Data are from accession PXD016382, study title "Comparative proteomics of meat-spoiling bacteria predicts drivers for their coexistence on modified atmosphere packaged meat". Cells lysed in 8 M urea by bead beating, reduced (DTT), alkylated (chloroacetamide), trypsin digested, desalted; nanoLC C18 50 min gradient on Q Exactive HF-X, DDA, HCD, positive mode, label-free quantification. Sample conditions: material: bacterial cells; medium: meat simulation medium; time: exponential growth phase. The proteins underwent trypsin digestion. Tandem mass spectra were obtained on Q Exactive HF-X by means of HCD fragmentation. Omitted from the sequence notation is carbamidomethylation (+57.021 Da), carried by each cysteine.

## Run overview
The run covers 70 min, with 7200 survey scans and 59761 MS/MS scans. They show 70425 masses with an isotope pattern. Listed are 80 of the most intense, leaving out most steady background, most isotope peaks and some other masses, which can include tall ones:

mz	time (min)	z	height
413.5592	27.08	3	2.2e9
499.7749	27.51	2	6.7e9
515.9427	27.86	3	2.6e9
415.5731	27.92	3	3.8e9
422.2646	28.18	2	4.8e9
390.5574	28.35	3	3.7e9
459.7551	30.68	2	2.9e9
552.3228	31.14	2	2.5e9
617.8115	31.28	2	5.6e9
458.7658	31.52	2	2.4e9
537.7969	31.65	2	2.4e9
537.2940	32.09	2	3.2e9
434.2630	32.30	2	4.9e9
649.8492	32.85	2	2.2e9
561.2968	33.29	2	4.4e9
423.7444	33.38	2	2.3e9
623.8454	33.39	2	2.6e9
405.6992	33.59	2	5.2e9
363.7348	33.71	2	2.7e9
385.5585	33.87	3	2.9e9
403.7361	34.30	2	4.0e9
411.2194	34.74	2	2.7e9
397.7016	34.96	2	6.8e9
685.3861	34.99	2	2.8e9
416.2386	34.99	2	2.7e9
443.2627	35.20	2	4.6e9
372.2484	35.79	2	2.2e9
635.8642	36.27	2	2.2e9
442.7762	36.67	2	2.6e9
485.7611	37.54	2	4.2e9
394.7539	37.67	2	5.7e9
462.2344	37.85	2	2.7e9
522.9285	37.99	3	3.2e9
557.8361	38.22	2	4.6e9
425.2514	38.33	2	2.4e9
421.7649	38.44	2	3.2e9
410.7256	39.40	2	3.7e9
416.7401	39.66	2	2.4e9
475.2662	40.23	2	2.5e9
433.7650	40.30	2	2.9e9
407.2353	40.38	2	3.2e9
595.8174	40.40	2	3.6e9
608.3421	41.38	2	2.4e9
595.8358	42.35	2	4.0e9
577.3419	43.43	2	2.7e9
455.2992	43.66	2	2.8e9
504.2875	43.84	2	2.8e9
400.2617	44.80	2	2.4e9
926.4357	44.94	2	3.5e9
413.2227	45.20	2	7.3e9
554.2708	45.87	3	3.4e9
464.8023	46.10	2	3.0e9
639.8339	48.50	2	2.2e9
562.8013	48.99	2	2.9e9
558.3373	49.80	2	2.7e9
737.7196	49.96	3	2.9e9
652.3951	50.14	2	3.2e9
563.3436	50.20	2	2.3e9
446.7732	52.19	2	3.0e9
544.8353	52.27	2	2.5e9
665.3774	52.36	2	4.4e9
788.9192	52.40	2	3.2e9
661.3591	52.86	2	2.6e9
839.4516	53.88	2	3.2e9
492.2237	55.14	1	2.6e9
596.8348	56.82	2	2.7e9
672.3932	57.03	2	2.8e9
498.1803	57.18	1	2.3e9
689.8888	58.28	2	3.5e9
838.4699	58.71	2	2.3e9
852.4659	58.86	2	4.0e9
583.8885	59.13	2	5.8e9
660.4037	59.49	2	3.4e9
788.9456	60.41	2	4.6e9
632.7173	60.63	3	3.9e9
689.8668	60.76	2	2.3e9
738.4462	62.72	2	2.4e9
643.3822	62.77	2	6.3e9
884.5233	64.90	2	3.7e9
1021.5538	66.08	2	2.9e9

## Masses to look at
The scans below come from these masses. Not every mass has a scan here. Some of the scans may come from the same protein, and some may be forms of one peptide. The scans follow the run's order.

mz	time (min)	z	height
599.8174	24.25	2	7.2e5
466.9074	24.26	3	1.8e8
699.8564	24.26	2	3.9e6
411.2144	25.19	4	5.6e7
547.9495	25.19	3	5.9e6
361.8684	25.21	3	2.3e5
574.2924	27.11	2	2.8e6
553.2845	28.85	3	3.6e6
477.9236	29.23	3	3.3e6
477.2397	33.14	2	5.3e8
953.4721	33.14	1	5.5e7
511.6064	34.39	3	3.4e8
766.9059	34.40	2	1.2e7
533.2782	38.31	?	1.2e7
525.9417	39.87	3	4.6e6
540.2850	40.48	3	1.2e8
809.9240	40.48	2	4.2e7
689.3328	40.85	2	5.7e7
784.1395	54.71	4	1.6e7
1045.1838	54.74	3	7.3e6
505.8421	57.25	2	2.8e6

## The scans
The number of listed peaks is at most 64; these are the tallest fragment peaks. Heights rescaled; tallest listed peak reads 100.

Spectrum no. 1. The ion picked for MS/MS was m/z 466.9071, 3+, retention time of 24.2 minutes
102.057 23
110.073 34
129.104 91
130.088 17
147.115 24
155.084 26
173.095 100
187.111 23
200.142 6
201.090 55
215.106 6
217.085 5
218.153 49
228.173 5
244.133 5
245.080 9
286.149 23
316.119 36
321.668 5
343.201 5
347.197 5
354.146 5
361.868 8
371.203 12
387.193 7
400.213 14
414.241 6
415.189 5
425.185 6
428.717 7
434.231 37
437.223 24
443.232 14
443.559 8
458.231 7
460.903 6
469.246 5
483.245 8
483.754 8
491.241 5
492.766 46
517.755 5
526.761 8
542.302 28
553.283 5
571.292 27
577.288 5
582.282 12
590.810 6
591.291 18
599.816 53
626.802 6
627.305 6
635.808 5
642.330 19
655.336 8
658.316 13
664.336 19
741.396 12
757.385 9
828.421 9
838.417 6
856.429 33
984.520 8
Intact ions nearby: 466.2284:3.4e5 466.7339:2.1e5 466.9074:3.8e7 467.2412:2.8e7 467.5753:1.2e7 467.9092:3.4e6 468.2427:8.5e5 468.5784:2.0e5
Hits:
- AEDVKDVAHSEAK (prob. 99%)
Peak annotations:
102.057 23 Imm-E
110.073 34 Imm-H
129.104 91 y1-18
130.088 17 y1-17
147.115 24 y1
155.084 26 unassigned
173.095 100 a2
187.111 23 int DV-28
200.142 6 y2-18
201.090 55 b2
215.106 6 int DV
217.085 5 int SE
218.153 49 y2
228.173 5 int VK
244.133 5 int KD
245.080 9 int ED
286.149 23 y5^2
316.119 36 b3
321.668 5 y6^2
343.201 5 int DVK
347.197 5 y3
354.146 5 int HSE
361.868 8 y10^3
371.203 12 y7^2
387.193 7 a4
400.213 14 y11^3
414.241 6 int KDVA
415.189 5 b4
425.185 6 int AHSE
428.717 7 y8^2
434.231 37 y4
437.223 24 unassigned
443.232 14 unassigned
443.559 8 unassigned
458.231 7 int DVKD
460.903 6 prec-18^3
469.246 5 unassigned
483.245 8 b9^2
483.754 8 unassigned
491.241 5 unassigned
492.766 46 y9^2
517.755 5 b10-18^2
526.761 8 b10^2
542.302 28 y10^2
553.283 5 y5-18
571.292 27 y5
577.288 5 unassigned
582.282 12 b11-18^2
590.810 6 y11-18^2
591.291 18 unassigned
599.816 53 y11^2
626.802 6 b12^2
627.305 6 b12^2+i
635.808 5 unassigned
642.330 19 y6
655.336 8 y12-18^2
658.316 13 b6
664.336 19 y12^2
741.396 12 y7
757.385 9 b7
828.421 9 b8
838.417 6 y8-18
856.429 33 y8
984.520 8 y9

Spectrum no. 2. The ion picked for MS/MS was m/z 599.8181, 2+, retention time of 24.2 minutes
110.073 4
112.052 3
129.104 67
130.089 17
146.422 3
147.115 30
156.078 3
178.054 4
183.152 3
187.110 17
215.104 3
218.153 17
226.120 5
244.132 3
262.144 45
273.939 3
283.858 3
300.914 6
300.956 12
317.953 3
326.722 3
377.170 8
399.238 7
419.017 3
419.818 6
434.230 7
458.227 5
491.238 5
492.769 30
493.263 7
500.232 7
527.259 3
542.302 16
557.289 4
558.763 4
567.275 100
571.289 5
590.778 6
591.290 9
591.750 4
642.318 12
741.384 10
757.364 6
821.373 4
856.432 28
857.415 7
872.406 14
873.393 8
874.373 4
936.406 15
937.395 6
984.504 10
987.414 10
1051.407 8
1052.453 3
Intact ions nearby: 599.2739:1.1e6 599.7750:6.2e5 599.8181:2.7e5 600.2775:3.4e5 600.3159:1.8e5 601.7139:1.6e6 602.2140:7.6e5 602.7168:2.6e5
Compared with scan 1, this peptide measures about 200.08 Da lighter. The two peak together, so the shorter may have broken off the longer in the ion source. Recurring here: that scan's y4, y5, y6, y7, y8, y9, y9^2 and y10^2. Moved by the same mass: scan 1's b4 to 215.104 (b2 here), b6 to 458.227 (b4 here).
Hits:
- DVKDVAHSEAK (prob. 99%)
Peak annotations:
110.073 4 Imm-H
112.052 3 unassigned
129.104 67 y1-18
130.089 17 y1-17
146.422 3 unassigned
147.115 30 y1
156.078 3 unassigned
178.054 4 unassigned
183.152 3 unassigned
187.110 17 a2
215.104 3 b2
218.153 17 y2
226.120 5 unassigned
244.132 3 unassigned
262.144 45 unassigned
273.939 3 unassigned
283.858 3 unassigned
300.914 6 unassigned
300.956 12 unassigned
317.953 3 unassigned
326.722 3 unassigned
377.170 8 unassigned
399.238 7 unassigned
419.017 3 unassigned
419.818 6 unassigned
434.230 7 y4
458.227 5 b4
491.238 5 b9^2
492.769 30 y9^2
493.263 7 unassigned
500.232 7 unassigned
527.259 3 unassigned
542.302 16 y10^2
557.289 4 b5
558.763 4 unassigned
567.275 100 unassigned
571.289 5 y5
590.778 6 unassigned
591.290 9 prec-17^2
591.750 4 unassigned
642.318 12 y6
741.384 10 y7
757.364 6 unassigned
821.373 4 unassigned
856.432 28 y8
857.415 7 unassigned
872.406 14 unassigned
873.393 8 unassigned
874.373 4 unassigned
936.406 15 unassigned
937.395 6 unassigned
984.504 10 y9
987.414 10 unassigned
1051.407 8 unassigned
1052.453 3 unassigned

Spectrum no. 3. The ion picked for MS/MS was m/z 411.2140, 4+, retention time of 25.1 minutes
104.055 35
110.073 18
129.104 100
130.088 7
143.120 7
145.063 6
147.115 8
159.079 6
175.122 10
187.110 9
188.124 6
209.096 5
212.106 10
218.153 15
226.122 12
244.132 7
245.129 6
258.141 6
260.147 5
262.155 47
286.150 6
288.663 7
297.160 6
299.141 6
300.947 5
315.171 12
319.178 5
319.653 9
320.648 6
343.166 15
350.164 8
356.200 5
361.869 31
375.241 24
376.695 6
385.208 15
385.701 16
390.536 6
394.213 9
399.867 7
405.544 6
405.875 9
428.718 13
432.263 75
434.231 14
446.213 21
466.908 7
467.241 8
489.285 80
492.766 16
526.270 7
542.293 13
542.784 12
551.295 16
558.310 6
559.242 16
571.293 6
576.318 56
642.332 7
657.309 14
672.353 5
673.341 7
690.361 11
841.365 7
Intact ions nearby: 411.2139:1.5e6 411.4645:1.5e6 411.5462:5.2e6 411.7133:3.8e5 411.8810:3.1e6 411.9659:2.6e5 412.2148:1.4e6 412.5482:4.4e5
Relative to scan 1, this peptide measures about 243.13 Da heavier. The peaks in common include scan 1's y2, y4, y5, y5^2, y6, y8^2, y9^2 and y10^3. Moved by the same mass: scan 1's b3 to 559.242 (b5 here).
Hits:
- DKAEDVKDVAHSEAK (prob. 99%)
Peak annotations:
104.055 35 unassigned
110.073 18 Imm-H
129.104 100 y1-18
130.088 7 y1-17
143.120 7 unassigned
145.063 6 unassigned
147.115 8 y1
159.079 6 unassigned
175.122 10 unassigned
187.110 9 unassigned
188.124 6 unassigned
209.096 5 unassigned
212.106 10 unassigned
218.153 15 y2
226.122 12 b2-18
244.132 7 b2
245.129 6 unassigned
258.141 6 unassigned
260.147 5 unassigned
262.155 47 unassigned
286.150 6 y5^2
288.663 7 unassigned
297.160 6 b3-18
299.141 6 unassigned
300.947 5 unassigned
315.171 12 b3
319.178 5 unassigned
319.653 9 unassigned
320.648 6 unassigned
343.166 15 unassigned
350.164 8 unassigned
356.200 5 unassigned
361.869 31 y10^3
375.241 24 unassigned
376.695 6 unassigned
385.208 15 unassigned
385.701 16 unassigned
390.536 6 unassigned
394.213 9 unassigned
399.867 7 unassigned
405.544 6 unassigned
405.875 9 unassigned
428.718 13 y8^2
432.263 75 unassigned
434.231 14 y4
446.213 21 unassigned
466.908 7 y13^3
467.241 8 y13^3+i
489.285 80 unassigned
492.766 16 y9^2
526.270 7 unassigned
542.293 13 unassigned
542.784 12 unassigned
551.295 16 unassigned
558.310 6 unassigned
559.242 16 b5
571.293 6 y5
576.318 56 unassigned
642.332 7 y6
657.309 14 unassigned
672.353 5 unassigned
673.341 7 unassigned
690.361 11 unassigned
841.365 7 unassigned

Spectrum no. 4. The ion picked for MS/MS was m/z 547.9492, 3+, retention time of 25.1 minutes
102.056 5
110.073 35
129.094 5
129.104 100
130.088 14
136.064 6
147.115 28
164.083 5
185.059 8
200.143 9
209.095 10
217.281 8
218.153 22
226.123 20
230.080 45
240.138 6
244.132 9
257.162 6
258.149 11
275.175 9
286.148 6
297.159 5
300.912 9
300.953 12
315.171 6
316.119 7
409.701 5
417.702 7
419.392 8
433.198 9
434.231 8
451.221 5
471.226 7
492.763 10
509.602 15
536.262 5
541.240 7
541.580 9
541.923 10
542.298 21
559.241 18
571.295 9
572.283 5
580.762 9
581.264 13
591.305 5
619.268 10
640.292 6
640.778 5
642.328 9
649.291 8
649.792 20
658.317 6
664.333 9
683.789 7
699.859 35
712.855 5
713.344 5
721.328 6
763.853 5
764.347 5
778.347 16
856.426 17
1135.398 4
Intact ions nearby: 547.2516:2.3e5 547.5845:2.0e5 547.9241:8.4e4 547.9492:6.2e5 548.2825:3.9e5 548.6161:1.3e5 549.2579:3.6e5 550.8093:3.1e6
The same neutral mass as scan 3, at another charge and at about the same time. The peaks in common include that scan's b5, y1, y2, y4, y5, y5^2, y6 and y9^2.
Hits:
- DKAEDVKDVAHSEAK (prob. 99%)
Peak annotations:
102.056 5 Imm-E
110.073 35 Imm-H
129.094 5 unassigned
129.104 100 y1-18
130.088 14 y1-17
136.064 6 unassigned
147.115 28 y1
164.083 5 unassigned
185.059 8 unassigned
200.143 9 y2-18
209.095 10 unassigned
217.281 8 unassigned
218.153 22 y2
226.123 20 b2-18
230.080 45 unassigned
240.138 6 unassigned
244.132 9 b2
257.162 6 unassigned
258.149 11 unassigned
275.175 9 unassigned
286.148 6 y5^2
297.159 5 b3-18
300.912 9 unassigned
300.953 12 unassigned
315.171 6 b3
316.119 7 int AED
409.701 5 unassigned
417.702 7 unassigned
419.392 8 unassigned
433.198 9 unassigned
434.231 8 y4
451.221 5 b8^2
471.226 7 unassigned
492.763 10 y9^2
509.602 15 y14^3
536.262 5 unassigned
541.240 7 b5-18
541.580 9 unassigned
541.923 10 unassigned
542.298 21 y10^2
559.241 18 b5
571.295 9 y5
572.283 5 unassigned
580.762 9 unassigned
581.264 13 unassigned
591.305 5 y11-17^2
619.268 10 unassigned
640.292 6 b6-18
640.778 5 unassigned
642.328 9 y6
649.291 8 unassigned
649.792 20 unassigned
658.317 6 b6
664.333 9 y12^2
683.789 7 unassigned
699.859 35 y13^2
712.855 5 b13^2
713.344 5 unassigned
721.328 6 unassigned
763.853 5 unassigned
764.347 5 unassigned
778.347 16 unassigned
856.426 17 y8
1135.398 4 unassigned

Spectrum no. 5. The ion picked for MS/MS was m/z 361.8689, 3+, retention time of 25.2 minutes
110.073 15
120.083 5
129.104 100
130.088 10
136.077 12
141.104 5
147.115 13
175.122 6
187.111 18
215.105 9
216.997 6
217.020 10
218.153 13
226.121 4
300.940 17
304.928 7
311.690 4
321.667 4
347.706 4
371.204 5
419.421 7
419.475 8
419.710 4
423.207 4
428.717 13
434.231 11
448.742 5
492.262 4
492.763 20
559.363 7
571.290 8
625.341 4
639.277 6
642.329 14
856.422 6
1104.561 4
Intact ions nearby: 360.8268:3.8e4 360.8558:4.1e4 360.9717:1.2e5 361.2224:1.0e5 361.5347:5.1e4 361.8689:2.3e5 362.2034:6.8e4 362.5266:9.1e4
Relative to scan 2, this peptide measures about 115.04 Da lighter. Recurring here: that scan's y1, y2, y4, y5, y6, y8 and y9^2.
Hits:
- VKDVAHSEAK (prob. 99%)
Peak annotations:
110.073 15 Imm-H
120.083 5 unassigned
129.104 100 y1-18
130.088 10 y1-17
136.077 12 unassigned
141.104 5 unassigned
147.115 13 y1
175.122 6 unassigned
187.111 18 unassigned
215.105 9 unassigned
216.997 6 unassigned
217.020 10 unassigned
218.153 13 y2
226.121 4 unassigned
300.940 17 unassigned
304.928 7 unassigned
311.690 4 unassigned
321.667 4 y6^2
347.706 4 unassigned
371.204 5 y7^2
419.421 7 unassigned
419.475 8 unassigned
419.710 4 y8-18^2
423.207 4 int DVAH
428.717 13 y8^2
434.231 11 y4
448.742 5 unassigned
492.262 4 unassigned
492.763 20 y9^2
559.363 7 unassigned
571.290 8 y5
625.341 4 unassigned
639.277 6 unassigned
642.329 14 y6
856.422 6 y8
1104.561 4 unassigned

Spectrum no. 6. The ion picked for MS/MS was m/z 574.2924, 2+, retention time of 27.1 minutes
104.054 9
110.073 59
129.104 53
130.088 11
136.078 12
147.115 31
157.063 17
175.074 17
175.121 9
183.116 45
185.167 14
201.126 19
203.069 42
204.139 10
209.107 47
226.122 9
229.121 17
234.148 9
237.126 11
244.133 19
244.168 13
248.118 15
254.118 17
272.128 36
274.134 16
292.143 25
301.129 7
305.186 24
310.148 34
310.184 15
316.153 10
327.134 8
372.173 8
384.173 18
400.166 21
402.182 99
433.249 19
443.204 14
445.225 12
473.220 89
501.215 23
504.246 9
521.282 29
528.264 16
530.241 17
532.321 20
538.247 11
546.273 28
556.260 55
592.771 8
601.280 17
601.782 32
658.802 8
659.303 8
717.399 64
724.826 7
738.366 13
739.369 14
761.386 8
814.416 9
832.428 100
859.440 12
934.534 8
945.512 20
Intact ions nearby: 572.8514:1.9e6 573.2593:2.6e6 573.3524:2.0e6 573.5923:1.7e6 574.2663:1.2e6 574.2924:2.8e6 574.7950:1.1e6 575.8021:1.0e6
Hits:
- SDIN(+0.98)GQVQSAK (prob. 99%)
Peak annotations:
104.054 9 unassigned
110.073 59 unassigned
129.104 53 y1-18
130.088 11 y1-17
136.078 12 unassigned
147.115 31 y1
157.063 17 unassigned
175.074 17 a2
175.121 9 unassigned
183.116 45 unassigned
185.167 14 unassigned
201.126 19 y2-17
203.069 42 b2
204.139 10 unassigned
209.107 47 unassigned
226.122 9 unassigned
229.121 17 unassigned
234.148 9 unassigned
237.126 11 unassigned
244.133 19 unassigned
244.168 13 unassigned
248.118 15 unassigned
254.118 17 unassigned
272.128 36 unassigned
274.134 16 unassigned
292.143 25 unassigned
301.129 7 unassigned
305.186 24 y3
310.148 34 unassigned
310.184 15 unassigned
316.153 10 b3
327.134 8 unassigned
372.173 8 unassigned
384.173 18 unassigned
400.166 21 unassigned
402.182 99 unassigned
433.249 19 y4
443.204 14 unassigned
445.225 12 unassigned
473.220 89 unassigned
501.215 23 unassigned
504.246 9 unassigned
521.282 29 unassigned
528.264 16 unassigned
530.241 17 unassigned
532.321 20 y5
538.247 11 unassigned
546.273 28 unassigned
556.260 55 unassigned
592.771 8 unassigned
601.280 17 unassigned
601.782 32 unassigned
658.802 8 unassigned
659.303 8 unassigned
717.399 64 y7
724.826 7 unassigned
738.366 13 unassigned
739.369 14 unassigned
761.386 8 unassigned
814.416 9 y8-18
832.428 100 y8
859.440 12 unassigned
934.534 8 unassigned
945.512 20 y9

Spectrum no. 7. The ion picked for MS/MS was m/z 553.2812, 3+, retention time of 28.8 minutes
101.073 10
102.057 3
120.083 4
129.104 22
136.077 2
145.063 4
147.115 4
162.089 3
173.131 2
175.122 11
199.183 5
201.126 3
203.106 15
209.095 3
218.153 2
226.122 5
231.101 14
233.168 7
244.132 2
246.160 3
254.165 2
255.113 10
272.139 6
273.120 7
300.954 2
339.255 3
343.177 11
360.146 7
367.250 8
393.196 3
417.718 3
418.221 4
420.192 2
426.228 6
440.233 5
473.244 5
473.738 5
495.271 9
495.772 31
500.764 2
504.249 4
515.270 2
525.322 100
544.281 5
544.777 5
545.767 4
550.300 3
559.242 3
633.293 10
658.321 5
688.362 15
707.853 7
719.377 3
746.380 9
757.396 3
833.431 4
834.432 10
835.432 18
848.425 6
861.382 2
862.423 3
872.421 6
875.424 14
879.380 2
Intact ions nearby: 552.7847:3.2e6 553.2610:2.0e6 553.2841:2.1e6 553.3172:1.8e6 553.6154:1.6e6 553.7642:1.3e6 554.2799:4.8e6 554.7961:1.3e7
Hits:
- DKAEDVKDVAH(+15.99)SEAK (prob. 35%)
- none of these (prob. 65%)
Peak annotations:
101.073 10 unassigned
102.057 3 Imm-E
120.083 4 unassigned
129.104 22 y1-18
136.077 2 unassigned
145.063 4 unassigned
147.115 4 y1
162.089 3 unassigned
173.131 2 unassigned
175.122 11 unassigned
199.183 5 unassigned
201.126 3 y2-17
203.106 15 unassigned
209.095 3 unassigned
218.153 2 y2
226.122 5 b2-18
231.101 14 unassigned
233.168 7 unassigned
244.132 2 b2
246.160 3 unassigned
254.165 2 unassigned
255.113 10 unassigned
272.139 6 unassigned
273.120 7 unassigned
300.954 2 unassigned
339.255 3 unassigned
343.177 11 unassigned
360.146 7 unassigned
367.250 8 unassigned
393.196 3 unassigned
417.718 3 unassigned
418.221 4 unassigned
420.192 2 unassigned
426.228 6 unassigned
440.233 5 unassigned
473.244 5 unassigned
473.738 5 unassigned
495.271 9 unassigned
495.772 31 unassigned
500.764 2 y9^2
504.249 4 unassigned
515.270 2 unassigned
525.322 100 unassigned
544.281 5 unassigned
544.777 5 unassigned
545.767 4 unassigned
550.300 3 y10^2
559.242 3 b5
633.293 10 unassigned
658.321 5 y6
688.362 15 unassigned
707.853 7 y13^2
719.377 3 unassigned
746.380 9 unassigned
757.396 3 y7
833.431 4 unassigned
834.432 10 unassigned
835.432 18 unassigned
848.425 6 unassigned
861.382 2 unassigned
862.423 3 unassigned
872.421 6 y8
875.424 14 unassigned
879.380 2 unassigned

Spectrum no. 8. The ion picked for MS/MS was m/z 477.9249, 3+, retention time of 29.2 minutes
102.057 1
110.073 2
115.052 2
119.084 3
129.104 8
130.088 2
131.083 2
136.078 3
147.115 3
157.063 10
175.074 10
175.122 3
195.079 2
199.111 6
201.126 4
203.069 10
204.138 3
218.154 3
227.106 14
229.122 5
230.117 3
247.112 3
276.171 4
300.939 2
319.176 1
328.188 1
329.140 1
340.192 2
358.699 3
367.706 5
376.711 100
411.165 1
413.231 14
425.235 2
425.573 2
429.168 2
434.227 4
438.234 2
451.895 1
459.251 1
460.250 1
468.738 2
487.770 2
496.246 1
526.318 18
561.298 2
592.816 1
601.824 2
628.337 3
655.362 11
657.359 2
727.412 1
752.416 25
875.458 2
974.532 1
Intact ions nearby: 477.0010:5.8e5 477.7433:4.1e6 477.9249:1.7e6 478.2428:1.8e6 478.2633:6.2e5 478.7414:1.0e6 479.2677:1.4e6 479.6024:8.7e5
Hits:
- TQEVVADKVDEAK (prob. 90%)
Peak annotations:
102.057 1 Imm-E
110.073 2 unassigned
115.052 2 unassigned
119.084 3 unassigned
129.104 8 y1-18
130.088 2 y1-17
131.083 2 unassigned
136.078 3 unassigned
147.115 3 y1
157.063 10 unassigned
175.074 10 unassigned
175.122 3 unassigned
195.079 2 unassigned
199.111 6 unassigned
201.126 4 y2-17
203.069 10 unassigned
204.138 3 unassigned
218.154 3 y2
227.106 14 unassigned
229.122 5 unassigned
230.117 3 b2
247.112 3 unassigned
276.171 4 unassigned
300.939 2 unassigned
319.176 1 unassigned
328.188 1 unassigned
329.140 1 unassigned
340.192 2 unassigned
358.699 3 unassigned
367.706 5 unassigned
376.711 100 unassigned
411.165 1 unassigned
413.231 14 unassigned
425.235 2 unassigned
425.573 2 unassigned
429.168 2 unassigned
434.227 4 unassigned
438.234 2 y8^2
451.895 1 unassigned
459.251 1 unassigned
460.250 1 unassigned
468.738 2 unassigned
487.770 2 y9^2
496.246 1 unassigned
526.318 18 unassigned
561.298 2 y5
592.816 1 y11-18^2
601.824 2 y11^2
628.337 3 b6
655.362 11 unassigned
657.359 2 unassigned
727.412 1 unassigned
752.416 25 unassigned
875.458 2 y8
974.532 1 y9

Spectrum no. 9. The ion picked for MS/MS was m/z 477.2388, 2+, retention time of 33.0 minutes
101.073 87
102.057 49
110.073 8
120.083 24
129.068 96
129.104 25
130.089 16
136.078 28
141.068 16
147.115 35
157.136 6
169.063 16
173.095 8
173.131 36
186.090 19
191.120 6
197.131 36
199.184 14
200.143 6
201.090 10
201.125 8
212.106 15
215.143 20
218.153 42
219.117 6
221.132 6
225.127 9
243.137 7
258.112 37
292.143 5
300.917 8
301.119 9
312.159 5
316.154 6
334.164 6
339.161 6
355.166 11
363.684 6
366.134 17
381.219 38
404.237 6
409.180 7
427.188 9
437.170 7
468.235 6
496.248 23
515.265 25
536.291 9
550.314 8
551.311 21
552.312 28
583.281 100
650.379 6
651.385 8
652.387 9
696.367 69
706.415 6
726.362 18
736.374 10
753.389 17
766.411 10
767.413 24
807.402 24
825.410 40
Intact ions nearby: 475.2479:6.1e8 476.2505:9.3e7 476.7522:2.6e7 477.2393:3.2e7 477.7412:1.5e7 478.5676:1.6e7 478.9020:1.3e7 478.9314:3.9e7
Hits:
- GAELSDYAK (prob. 99%)
Peak annotations:
101.073 87 a2
102.057 49 Imm-E
110.073 8 unassigned
120.083 24 unassigned
129.068 96 b2
129.104 25 y1-18
130.089 16 y1-17
136.078 28 Imm-Y
141.068 16 unassigned
147.115 35 y1
157.136 6 unassigned
169.063 16 unassigned
173.095 8 int AE-28
173.131 36 unassigned
186.090 19 unassigned
191.120 6 unassigned
197.131 36 unassigned
199.184 14 unassigned
200.143 6 y2-18
201.090 10 int AE
201.125 8 y2-17
212.106 15 unassigned
215.143 20 int EL-28
218.153 42 y2
219.117 6 unassigned
221.132 6 unassigned
225.127 9 int EL-18
243.137 7 int EL
258.112 37 b3
292.143 5 y5^2
300.917 8 unassigned
301.119 9 unassigned
312.159 5 unassigned
316.154 6 int LSD
334.164 6 unassigned
339.161 6 unassigned
355.166 11 unassigned
363.684 6 unassigned
366.134 17 int SDY
381.219 38 y3
404.237 6 unassigned
409.180 7 unassigned
427.188 9 unassigned
437.170 7 int SDYA
468.235 6 prec-18^2
496.248 23 y4
515.265 25 unassigned
536.291 9 unassigned
550.314 8 unassigned
551.311 21 unassigned
552.312 28 unassigned
583.281 100 y5
650.379 6 unassigned
651.385 8 unassigned
652.387 9 unassigned
696.367 69 y6
706.415 6 unassigned
726.362 18 unassigned
736.374 10 unassigned
753.389 17 unassigned
766.411 10 unassigned
767.413 24 unassigned
807.402 24 y7-18
825.410 40 y7

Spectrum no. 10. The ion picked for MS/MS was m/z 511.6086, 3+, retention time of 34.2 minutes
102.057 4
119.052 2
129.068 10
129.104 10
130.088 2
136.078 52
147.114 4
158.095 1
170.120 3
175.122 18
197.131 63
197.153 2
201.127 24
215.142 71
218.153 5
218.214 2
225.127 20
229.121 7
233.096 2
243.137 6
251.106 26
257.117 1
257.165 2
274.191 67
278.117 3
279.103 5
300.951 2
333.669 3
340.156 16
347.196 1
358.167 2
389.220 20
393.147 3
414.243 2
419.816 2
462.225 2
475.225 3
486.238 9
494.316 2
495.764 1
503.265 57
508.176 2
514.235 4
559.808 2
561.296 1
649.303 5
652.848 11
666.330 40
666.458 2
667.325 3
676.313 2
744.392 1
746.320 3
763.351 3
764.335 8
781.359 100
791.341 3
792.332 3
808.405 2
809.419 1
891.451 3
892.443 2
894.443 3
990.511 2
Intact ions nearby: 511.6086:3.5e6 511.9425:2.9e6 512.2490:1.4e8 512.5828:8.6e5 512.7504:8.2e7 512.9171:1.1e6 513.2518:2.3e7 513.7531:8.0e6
Hits:
- DLADKVSDKVDEAK (prob. 90%)
Peak annotations:
102.057 4 Imm-E
119.052 2 unassigned
129.068 10 unassigned
129.104 10 y1-18
130.088 2 y1-17
136.078 52 unassigned
147.114 4 y1
158.095 1 unassigned
170.120 3 unassigned
175.122 18 unassigned
197.131 63 unassigned
197.153 2 unassigned
201.127 24 a2
215.142 71 unassigned
218.153 5 y2
218.214 2 unassigned
225.127 20 unassigned
229.121 7 b2
233.096 2 unassigned
243.137 6 unassigned
251.106 26 unassigned
257.117 1 unassigned
257.165 2 unassigned
274.191 67 unassigned
278.117 3 unassigned
279.103 5 unassigned
300.951 2 unassigned
333.669 3 unassigned
340.156 16 unassigned
347.196 1 y3
358.167 2 unassigned
389.220 20 unassigned
393.147 3 unassigned
414.243 2 unassigned
419.816 2 unassigned
462.225 2 y4
475.225 3 unassigned
486.238 9 unassigned
494.316 2 unassigned
495.764 1 y9^2
503.265 57 unassigned
508.176 2 unassigned
514.235 4 unassigned
559.808 2 y10^2
561.296 1 y5
649.303 5 unassigned
652.848 11 y12^2
666.330 40 unassigned
666.458 2 unassigned
667.325 3 unassigned
676.313 2 unassigned
744.392 1 unassigned
746.320 3 unassigned
763.351 3 unassigned
764.335 8 unassigned
781.359 100 unassigned
791.341 3 unassigned
792.332 3 unassigned
808.405 2 unassigned
809.419 1 unassigned
891.451 3 y8
892.443 2 unassigned
894.443 3 unassigned
990.511 2 y9

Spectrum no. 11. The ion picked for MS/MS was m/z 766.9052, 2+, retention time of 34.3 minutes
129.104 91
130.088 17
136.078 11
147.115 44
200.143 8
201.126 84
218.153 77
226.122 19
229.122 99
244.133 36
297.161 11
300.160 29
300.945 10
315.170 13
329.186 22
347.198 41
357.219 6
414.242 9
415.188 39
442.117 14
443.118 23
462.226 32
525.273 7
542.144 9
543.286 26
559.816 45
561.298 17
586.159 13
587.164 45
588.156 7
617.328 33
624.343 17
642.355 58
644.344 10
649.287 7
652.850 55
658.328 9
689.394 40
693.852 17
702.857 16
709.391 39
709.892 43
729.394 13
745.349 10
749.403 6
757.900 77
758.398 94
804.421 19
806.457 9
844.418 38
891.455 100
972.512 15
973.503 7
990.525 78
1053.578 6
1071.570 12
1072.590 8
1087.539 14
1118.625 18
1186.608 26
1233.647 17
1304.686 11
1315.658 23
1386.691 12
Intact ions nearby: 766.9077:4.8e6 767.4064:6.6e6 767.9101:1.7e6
Same neutral mass as scan 10, at another charge and at about the same time. Shared peaks include scan 10's y2, y3, y4, y5, y8, y9, y10^2 and y12^2.
Hits:
- DLADKVSDKVDEAK (prob. 99%)
Peak annotations:
129.104 91 y1-18
130.088 17 y1-17
136.078 11 unassigned
147.115 44 y1
200.143 8 y2-18
201.126 84 a2
218.153 77 y2
226.122 19 unassigned
229.122 99 b2
244.133 36 int DK
297.161 11 unassigned
300.160 29 b3
300.945 10 unassigned
315.170 13 int ADK
329.186 22 y3-18
347.198 41 y3
357.219 6 unassigned
414.242 9 int ADKV
415.188 39 b4
442.117 14 unassigned
443.118 23 unassigned
462.226 32 y4
525.273 7 b5-18
542.144 9 unassigned
543.286 26 b5
559.816 45 y10^2
561.298 17 y5
586.159 13 unassigned
587.164 45 unassigned
588.156 7 unassigned
617.328 33 y11^2
624.343 17 b6-18
642.355 58 b6
644.344 10 unassigned
649.287 7 unassigned
652.850 55 y12^2
658.328 9 b12^2
689.394 40 y6
693.852 17 b13^2
702.857 16 unassigned
709.391 39 y13^2
709.892 43 y13^2+i
729.394 13 b7
745.349 10 unassigned
749.403 6 unassigned
757.900 77 prec-18^2
758.398 94 prec-17^2
804.421 19 y7
806.457 9 unassigned
844.418 38 b8
891.455 100 y8
972.512 15 b9
973.503 7 y9-17
990.525 78 y9
1053.578 6 b10-18
1071.570 12 unassigned
1072.590 8 unassigned
1087.539 14 unassigned
1118.625 18 y10
1186.608 26 b11
1233.647 17 y11
1304.686 11 y12
1315.658 23 b12
1386.691 12 b13

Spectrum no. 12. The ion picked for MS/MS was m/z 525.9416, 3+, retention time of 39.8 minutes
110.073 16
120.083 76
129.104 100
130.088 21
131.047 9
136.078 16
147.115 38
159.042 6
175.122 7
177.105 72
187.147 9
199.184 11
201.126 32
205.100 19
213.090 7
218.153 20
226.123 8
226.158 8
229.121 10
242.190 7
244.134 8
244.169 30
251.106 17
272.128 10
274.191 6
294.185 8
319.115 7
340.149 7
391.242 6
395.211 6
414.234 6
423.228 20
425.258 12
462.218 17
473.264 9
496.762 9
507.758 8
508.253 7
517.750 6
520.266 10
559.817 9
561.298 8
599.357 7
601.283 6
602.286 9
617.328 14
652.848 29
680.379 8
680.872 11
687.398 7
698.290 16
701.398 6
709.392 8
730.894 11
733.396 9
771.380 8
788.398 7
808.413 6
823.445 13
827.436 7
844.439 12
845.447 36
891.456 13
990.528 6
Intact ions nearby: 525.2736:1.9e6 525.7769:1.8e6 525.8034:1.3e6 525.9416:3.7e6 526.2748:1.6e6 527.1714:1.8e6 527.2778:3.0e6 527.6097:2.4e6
Compared with scan 10, the neutral mass is about 43.00 Da heavier. Recurring here: scan 10's y1, y2, y5, y8, y9, y10^2 and y12^2. Moved by the same mass: scan 10's b2 to 272.128.
Hits:
- (+43.01)-DLADKVSDKVDEAK (prob. 90%)
Peak annotations:
110.073 16 unassigned
120.083 76 unassigned
129.104 100 y1-18
130.088 21 y1-17
131.047 9 a1
136.078 16 unassigned
147.115 38 y1
159.042 6 b1
175.122 7 unassigned
177.105 72 unassigned
187.147 9 unassigned
199.184 11 unassigned
201.126 32 y2-17
205.100 19 unassigned
213.090 7 unassigned
218.153 20 y2
226.123 8 unassigned
226.158 8 unassigned
229.121 10 unassigned
242.190 7 unassigned
244.134 8 a2
244.169 30 unassigned
251.106 17 unassigned
272.128 10 b2
274.191 6 unassigned
294.185 8 unassigned
319.115 7 unassigned
340.149 7 unassigned
391.242 6 unassigned
395.211 6 unassigned
414.234 6 unassigned
423.228 20 unassigned
425.258 12 unassigned
462.218 17 unassigned
473.264 9 y13^3
496.762 9 unassigned
507.758 8 unassigned
508.253 7 unassigned
517.750 6 unassigned
520.266 10 prec-17^3
559.817 9 y10^2
561.298 8 y5
599.357 7 unassigned
601.283 6 unassigned
602.286 9 unassigned
617.328 14 y11^2
652.848 29 y12^2
680.379 8 unassigned
680.872 11 unassigned
687.398 7 unassigned
698.290 16 unassigned
701.398 6 unassigned
709.392 8 y13^2
730.894 11 unassigned
733.396 9 unassigned
771.380 8 unassigned
788.398 7 unassigned
808.413 6 unassigned
823.445 13 unassigned
827.436 7 unassigned
844.439 12 unassigned
845.447 36 unassigned
891.456 13 y8
990.528 6 y9

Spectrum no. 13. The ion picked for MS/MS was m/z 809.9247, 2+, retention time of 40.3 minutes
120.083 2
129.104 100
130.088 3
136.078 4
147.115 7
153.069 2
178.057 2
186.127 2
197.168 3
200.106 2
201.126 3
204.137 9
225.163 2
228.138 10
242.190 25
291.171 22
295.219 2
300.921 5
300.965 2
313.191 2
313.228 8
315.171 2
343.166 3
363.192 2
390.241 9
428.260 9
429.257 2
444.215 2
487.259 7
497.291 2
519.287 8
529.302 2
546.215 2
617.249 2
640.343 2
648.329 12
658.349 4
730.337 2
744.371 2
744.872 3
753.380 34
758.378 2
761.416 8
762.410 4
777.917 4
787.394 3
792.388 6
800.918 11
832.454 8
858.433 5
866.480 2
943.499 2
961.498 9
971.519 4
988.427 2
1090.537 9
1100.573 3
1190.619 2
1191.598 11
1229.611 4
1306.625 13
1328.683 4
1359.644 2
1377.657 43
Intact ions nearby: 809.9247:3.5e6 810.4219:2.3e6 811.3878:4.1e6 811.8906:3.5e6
Hits:
- IKADTEEAIEEVSGK (prob. 99%)
Peak annotations:
120.083 2 unassigned
129.104 100 y1-18
130.088 3 y1-17
136.078 4 unassigned
147.115 7 y1
153.069 2 unassigned
178.057 2 unassigned
186.127 2 y2-18
197.168 3 unassigned
200.106 2 unassigned
201.126 3 unassigned
204.137 9 y2
225.163 2 b2-17
228.138 10 unassigned
242.190 25 b2
291.171 22 y3
295.219 2 b3-18
300.921 5 unassigned
300.965 2 unassigned
313.191 2 unassigned
313.228 8 b3
315.171 2 int KAD
343.166 3 unassigned
363.192 2 unassigned
390.241 9 y4
428.260 9 b4
429.257 2 unassigned
444.215 2 unassigned
487.259 7 unassigned
497.291 2 unassigned
519.287 8 y5
529.302 2 b5
546.215 2 unassigned
617.249 2 unassigned
640.343 2 b6-18
648.329 12 y6
658.349 4 b6
730.337 2 unassigned
744.371 2 y14-18^2
744.872 3 y14-17^2
753.380 34 y14^2
758.378 2 unassigned
761.416 8 y7
762.410 4 unassigned
777.917 4 unassigned
787.394 3 b7
792.388 6 unassigned
800.918 11 prec-18^2
832.454 8 y8
858.433 5 b8
866.480 2 unassigned
943.499 2 unassigned
961.498 9 y9
971.519 4 b9
988.427 2 unassigned
1090.537 9 y10
1100.573 3 b10
1190.619 2 unassigned
1191.598 11 y11
1229.611 4 b11
1306.625 13 y12
1328.683 4 b12
1359.644 2 y13-18
1377.657 43 y13

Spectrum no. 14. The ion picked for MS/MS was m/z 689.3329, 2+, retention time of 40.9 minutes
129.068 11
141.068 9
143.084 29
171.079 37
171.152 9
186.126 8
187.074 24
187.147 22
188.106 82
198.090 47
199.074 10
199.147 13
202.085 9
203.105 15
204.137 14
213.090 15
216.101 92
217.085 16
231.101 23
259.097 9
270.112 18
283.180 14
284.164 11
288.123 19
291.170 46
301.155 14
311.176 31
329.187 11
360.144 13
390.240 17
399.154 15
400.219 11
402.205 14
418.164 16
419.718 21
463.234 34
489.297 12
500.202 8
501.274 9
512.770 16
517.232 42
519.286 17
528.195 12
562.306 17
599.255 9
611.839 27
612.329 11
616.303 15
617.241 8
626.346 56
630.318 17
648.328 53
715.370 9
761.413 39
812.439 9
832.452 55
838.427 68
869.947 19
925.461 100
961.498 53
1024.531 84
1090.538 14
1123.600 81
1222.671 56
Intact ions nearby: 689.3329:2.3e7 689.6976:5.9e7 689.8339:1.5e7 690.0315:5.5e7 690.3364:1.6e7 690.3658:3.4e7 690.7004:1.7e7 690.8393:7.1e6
Relative to scan 13, the neutral mass is about 241.18 Da lighter. Recurring here: scan 13's y3, y4, y5, y6, y7, y8, y9 and y10. Shifted by that mass: scan 13's b4 to 187.074 (b2 here), b5 to 288.123 (b3 here).
Hits:
- ADTEEAIEEVSGK (prob. 99%)
Peak annotations:
129.068 11 unassigned
141.068 9 unassigned
143.084 29 unassigned
171.079 37 unassigned
171.152 9 unassigned
186.126 8 y2-18
187.074 24 b2
187.147 22 unassigned
188.106 82 unassigned
198.090 47 unassigned
199.074 10 unassigned
199.147 13 unassigned
202.085 9 unassigned
203.105 15 unassigned
204.137 14 y2
213.090 15 unassigned
216.101 92 unassigned
217.085 16 unassigned
231.101 23 unassigned
259.097 9 unassigned
270.112 18 b3-18
283.180 14 unassigned
284.164 11 unassigned
288.123 19 b3
291.170 46 y3
301.155 14 unassigned
311.176 31 unassigned
329.187 11 unassigned
360.144 13 int TEE
390.240 17 y4
399.154 15 b4-18
400.219 11 unassigned
402.205 14 unassigned
418.164 16 unassigned
419.718 21 unassigned
463.234 34 unassigned
489.297 12 unassigned
500.202 8 unassigned
501.274 9 y5-18
512.770 16 unassigned
517.232 42 unassigned
519.286 17 y5
528.195 12 b5-18
562.306 17 unassigned
599.255 9 unassigned
611.839 27 unassigned
612.329 11 unassigned
616.303 15 unassigned
617.241 8 unassigned
626.346 56 unassigned
630.318 17 y6-18
648.328 53 y6
715.370 9 unassigned
761.413 39 y7
812.439 9 unassigned
832.452 55 y8
838.427 68 unassigned
869.947 19 unassigned
925.461 100 unassigned
961.498 53 y9
1024.531 84 unassigned
1090.538 14 y10
1123.600 81 unassigned
1222.671 56 unassigned
Looks chimeric with: NTIDTSNVVVVSPDHGGVTR, 3+, precursor 689.70. Ions: 216.101 (b2), 329.187 (b3), 626.346 (y6), 838.427 (y8), 925.461 (y9), 1024.531 (y10), 1123.600 (y11), 1222.671 (y12)

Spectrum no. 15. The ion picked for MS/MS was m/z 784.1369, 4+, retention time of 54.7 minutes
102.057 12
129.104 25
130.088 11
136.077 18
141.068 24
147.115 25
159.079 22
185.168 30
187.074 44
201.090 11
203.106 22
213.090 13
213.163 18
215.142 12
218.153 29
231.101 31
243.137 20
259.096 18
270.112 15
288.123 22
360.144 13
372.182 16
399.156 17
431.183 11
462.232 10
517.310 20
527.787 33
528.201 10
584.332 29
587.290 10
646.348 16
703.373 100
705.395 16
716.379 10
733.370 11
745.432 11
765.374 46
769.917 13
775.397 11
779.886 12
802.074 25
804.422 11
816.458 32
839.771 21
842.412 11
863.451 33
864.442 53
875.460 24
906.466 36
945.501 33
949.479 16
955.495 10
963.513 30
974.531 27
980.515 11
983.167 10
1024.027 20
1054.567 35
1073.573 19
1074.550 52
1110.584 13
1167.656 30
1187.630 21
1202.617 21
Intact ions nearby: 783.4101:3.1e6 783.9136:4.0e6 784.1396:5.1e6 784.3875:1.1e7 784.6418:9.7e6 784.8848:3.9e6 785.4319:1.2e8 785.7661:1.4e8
Relative to scan 8, the neutral mass is about 1701.77 Da heavier. The peaks in common include that scan's y1, y2, y8 and y9.
Hits:
- ADTEEAIEEVSGKVEDTQEVVADKVDEAK (prob. 99%)
Peak annotations:
102.057 12 Imm-E
129.104 25 y1-18
130.088 11 y1-17
136.077 18 unassigned
141.068 24 unassigned
147.115 25 y1
159.079 22 a2
185.168 30 unassigned
187.074 44 b2
201.090 11 unassigned
203.106 22 unassigned
213.090 13 unassigned
213.163 18 unassigned
215.142 12 unassigned
218.153 29 y2
231.101 31 unassigned
243.137 20 unassigned
259.096 18 unassigned
270.112 15 b3-18
288.123 22 b3
360.144 13 int TEE
372.182 16 int IEE
399.156 17 b4-18
431.183 11 int TEEA
462.232 10 unassigned
517.310 20 unassigned
527.787 33 unassigned
528.201 10 b5-18
584.332 29 unassigned
587.290 10 unassigned
646.348 16 unassigned
703.373 100 unassigned
705.395 16 unassigned
716.379 10 y13^2
733.370 11 unassigned
745.432 11 unassigned
765.374 46 y14-17^2
769.917 13 unassigned
775.397 11 unassigned
779.886 12 prec-17^4
802.074 25 y22^3
804.422 11 y7
816.458 32 unassigned
839.771 21 y23^3
842.412 11 unassigned
863.451 33 y24^3
864.442 53 unassigned
875.460 24 y8
906.466 36 y25^3
945.501 33 unassigned
949.479 16 y26^3
955.495 10 unassigned
963.513 30 unassigned
974.531 27 y9
980.515 11 y18^2
983.167 10 y27^3
1024.027 20 y19^2
1054.567 35 unassigned
1073.573 19 y20^2
1074.550 52 unassigned
1110.584 13 unassigned
1167.656 30 unassigned
1187.630 21 unassigned
1202.617 21 y22^2

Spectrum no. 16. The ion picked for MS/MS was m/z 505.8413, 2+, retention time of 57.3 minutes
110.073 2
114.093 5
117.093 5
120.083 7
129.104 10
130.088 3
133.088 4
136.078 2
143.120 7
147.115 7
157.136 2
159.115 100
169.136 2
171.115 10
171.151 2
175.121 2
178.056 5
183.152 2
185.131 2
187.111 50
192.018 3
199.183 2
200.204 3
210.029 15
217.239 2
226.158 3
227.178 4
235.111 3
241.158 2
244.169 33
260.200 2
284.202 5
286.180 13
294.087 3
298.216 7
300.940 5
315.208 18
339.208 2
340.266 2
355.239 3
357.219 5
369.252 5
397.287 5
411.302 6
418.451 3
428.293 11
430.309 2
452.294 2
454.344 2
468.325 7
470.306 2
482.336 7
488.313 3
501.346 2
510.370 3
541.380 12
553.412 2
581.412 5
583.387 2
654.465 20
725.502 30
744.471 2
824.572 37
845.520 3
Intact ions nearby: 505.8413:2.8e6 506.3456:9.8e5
Hits:
- SVVALLLAPK (prob. 99%)
Peak annotations:
110.073 2 unassigned
114.093 5 unassigned
117.093 5 unassigned
120.083 7 unassigned
129.104 10 y1-18
130.088 3 y1-17
133.088 4 unassigned
136.078 2 unassigned
143.120 7 int VA-28
147.115 7 y1
157.136 2 int AL-28
159.115 100 a2
169.136 2 unassigned
171.115 10 int VA
171.151 2 unassigned
175.121 2 unassigned
178.056 5 unassigned
183.152 2 unassigned
185.131 2 int AL
187.111 50 b2
192.018 3 unassigned
199.183 2 int LL-28
200.204 3 unassigned
210.029 15 unassigned
217.239 2 unassigned
226.158 3 y2-18
227.178 4 int LL
235.111 3 unassigned
241.158 2 unassigned
244.169 33 y2
260.200 2 unassigned
284.202 5 int VAL
286.180 13 b3
294.087 3 unassigned
298.216 7 int ALL
300.940 5 unassigned
315.208 18 y3
339.208 2 b4-18
340.266 2 int LLL
355.239 3 unassigned
357.219 5 b4
369.252 5 unassigned
397.287 5 int VALL
411.302 6 int ALLL
418.451 3 unassigned
428.293 11 y4
430.309 2 unassigned
452.294 2 b5-18
454.344 2 unassigned
468.325 7 unassigned
470.306 2 b5
482.336 7 unassigned
488.313 3 unassigned
501.346 2 unassigned
510.370 3 unassigned
541.380 12 y5
553.412 2 unassigned
581.412 5 unassigned
583.387 2 b6
654.465 20 y6
725.502 30 y7
744.471 2 unassigned
824.572 37 y8
845.520 3 unassigned

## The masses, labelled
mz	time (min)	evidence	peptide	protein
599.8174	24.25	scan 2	DVKDVAHSEAK	General stress protein (A0A1D2JXD2)
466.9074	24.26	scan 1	AEDVKDVAHSEAK	General stress protein (A0A1D2JXD2)
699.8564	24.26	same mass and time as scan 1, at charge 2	AEDVKDVAHSEAK	General stress protein (A0A1D2JXD2)
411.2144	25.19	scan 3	DKAEDVKDVAHSEAK	General stress protein (A0A1D2JXD2)
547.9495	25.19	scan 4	DKAEDVKDVAHSEAK	General stress protein (A0A1D2JXD2)
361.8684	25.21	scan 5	VKDVAHSEAK	General stress protein (A0A1D2JXD2)
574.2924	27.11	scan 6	SDIN(+0.98)GQVQSAK	General stress protein (A0A1D2JXD2)
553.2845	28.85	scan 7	DKAEDVKDVAH(+15.99)SEAK (only a guess)	General stress protein (A0A1D2JXD2), if the peptide is right
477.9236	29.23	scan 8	TQEVVADKVDEAK	General stress protein (A0A1D2JXD2)
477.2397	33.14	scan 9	GAELSDYAK	General stress protein (A0A1D2JXD2)
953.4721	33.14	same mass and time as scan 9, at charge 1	GAELSDYAK	General stress protein (A0A1D2JXD2)
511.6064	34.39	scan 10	DLADKVSDKVDEAK	General stress protein (A0A1D2JXD2)
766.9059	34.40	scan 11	DLADKVSDKVDEAK	General stress protein (A0A1D2JXD2)
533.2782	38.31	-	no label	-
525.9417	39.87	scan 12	(+43.01)-DLADKVSDKVDEAK	General stress protein (A0A1D2JXD2)
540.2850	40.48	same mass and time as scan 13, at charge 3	IKADTEEAIEEVSGK	General stress protein (A0A1D2JXD2)
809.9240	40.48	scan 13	IKADTEEAIEEVSGK	General stress protein (A0A1D2JXD2)
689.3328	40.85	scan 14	ADTEEAIEEVSGK	General stress protein (A0A1D2JXD2)
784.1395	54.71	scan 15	ADTEEAIEEVSGKVEDTQEVVADKVDEAK	General stress protein (A0A1D2JXD2)
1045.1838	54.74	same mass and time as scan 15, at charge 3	ADTEEAIEEVSGKVEDTQEVVADKVDEAK	General stress protein (A0A1D2JXD2)
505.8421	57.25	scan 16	SVVALLLAPK	General stress protein (A0A1D2JXD2)

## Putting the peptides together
- Scans 1, 2, 3, 4, 5, 6, 8, 9, 10, 11, 12, 13, 14, 15 and 16: 12 peptides of General stress protein (CNY62_10235, A0A1D2JXD2). These scans cover residues 24-33, 40-50, 64-72, 107-137, 142-155 and 163-177 of its 196 residues. Scan 7 may belong here too.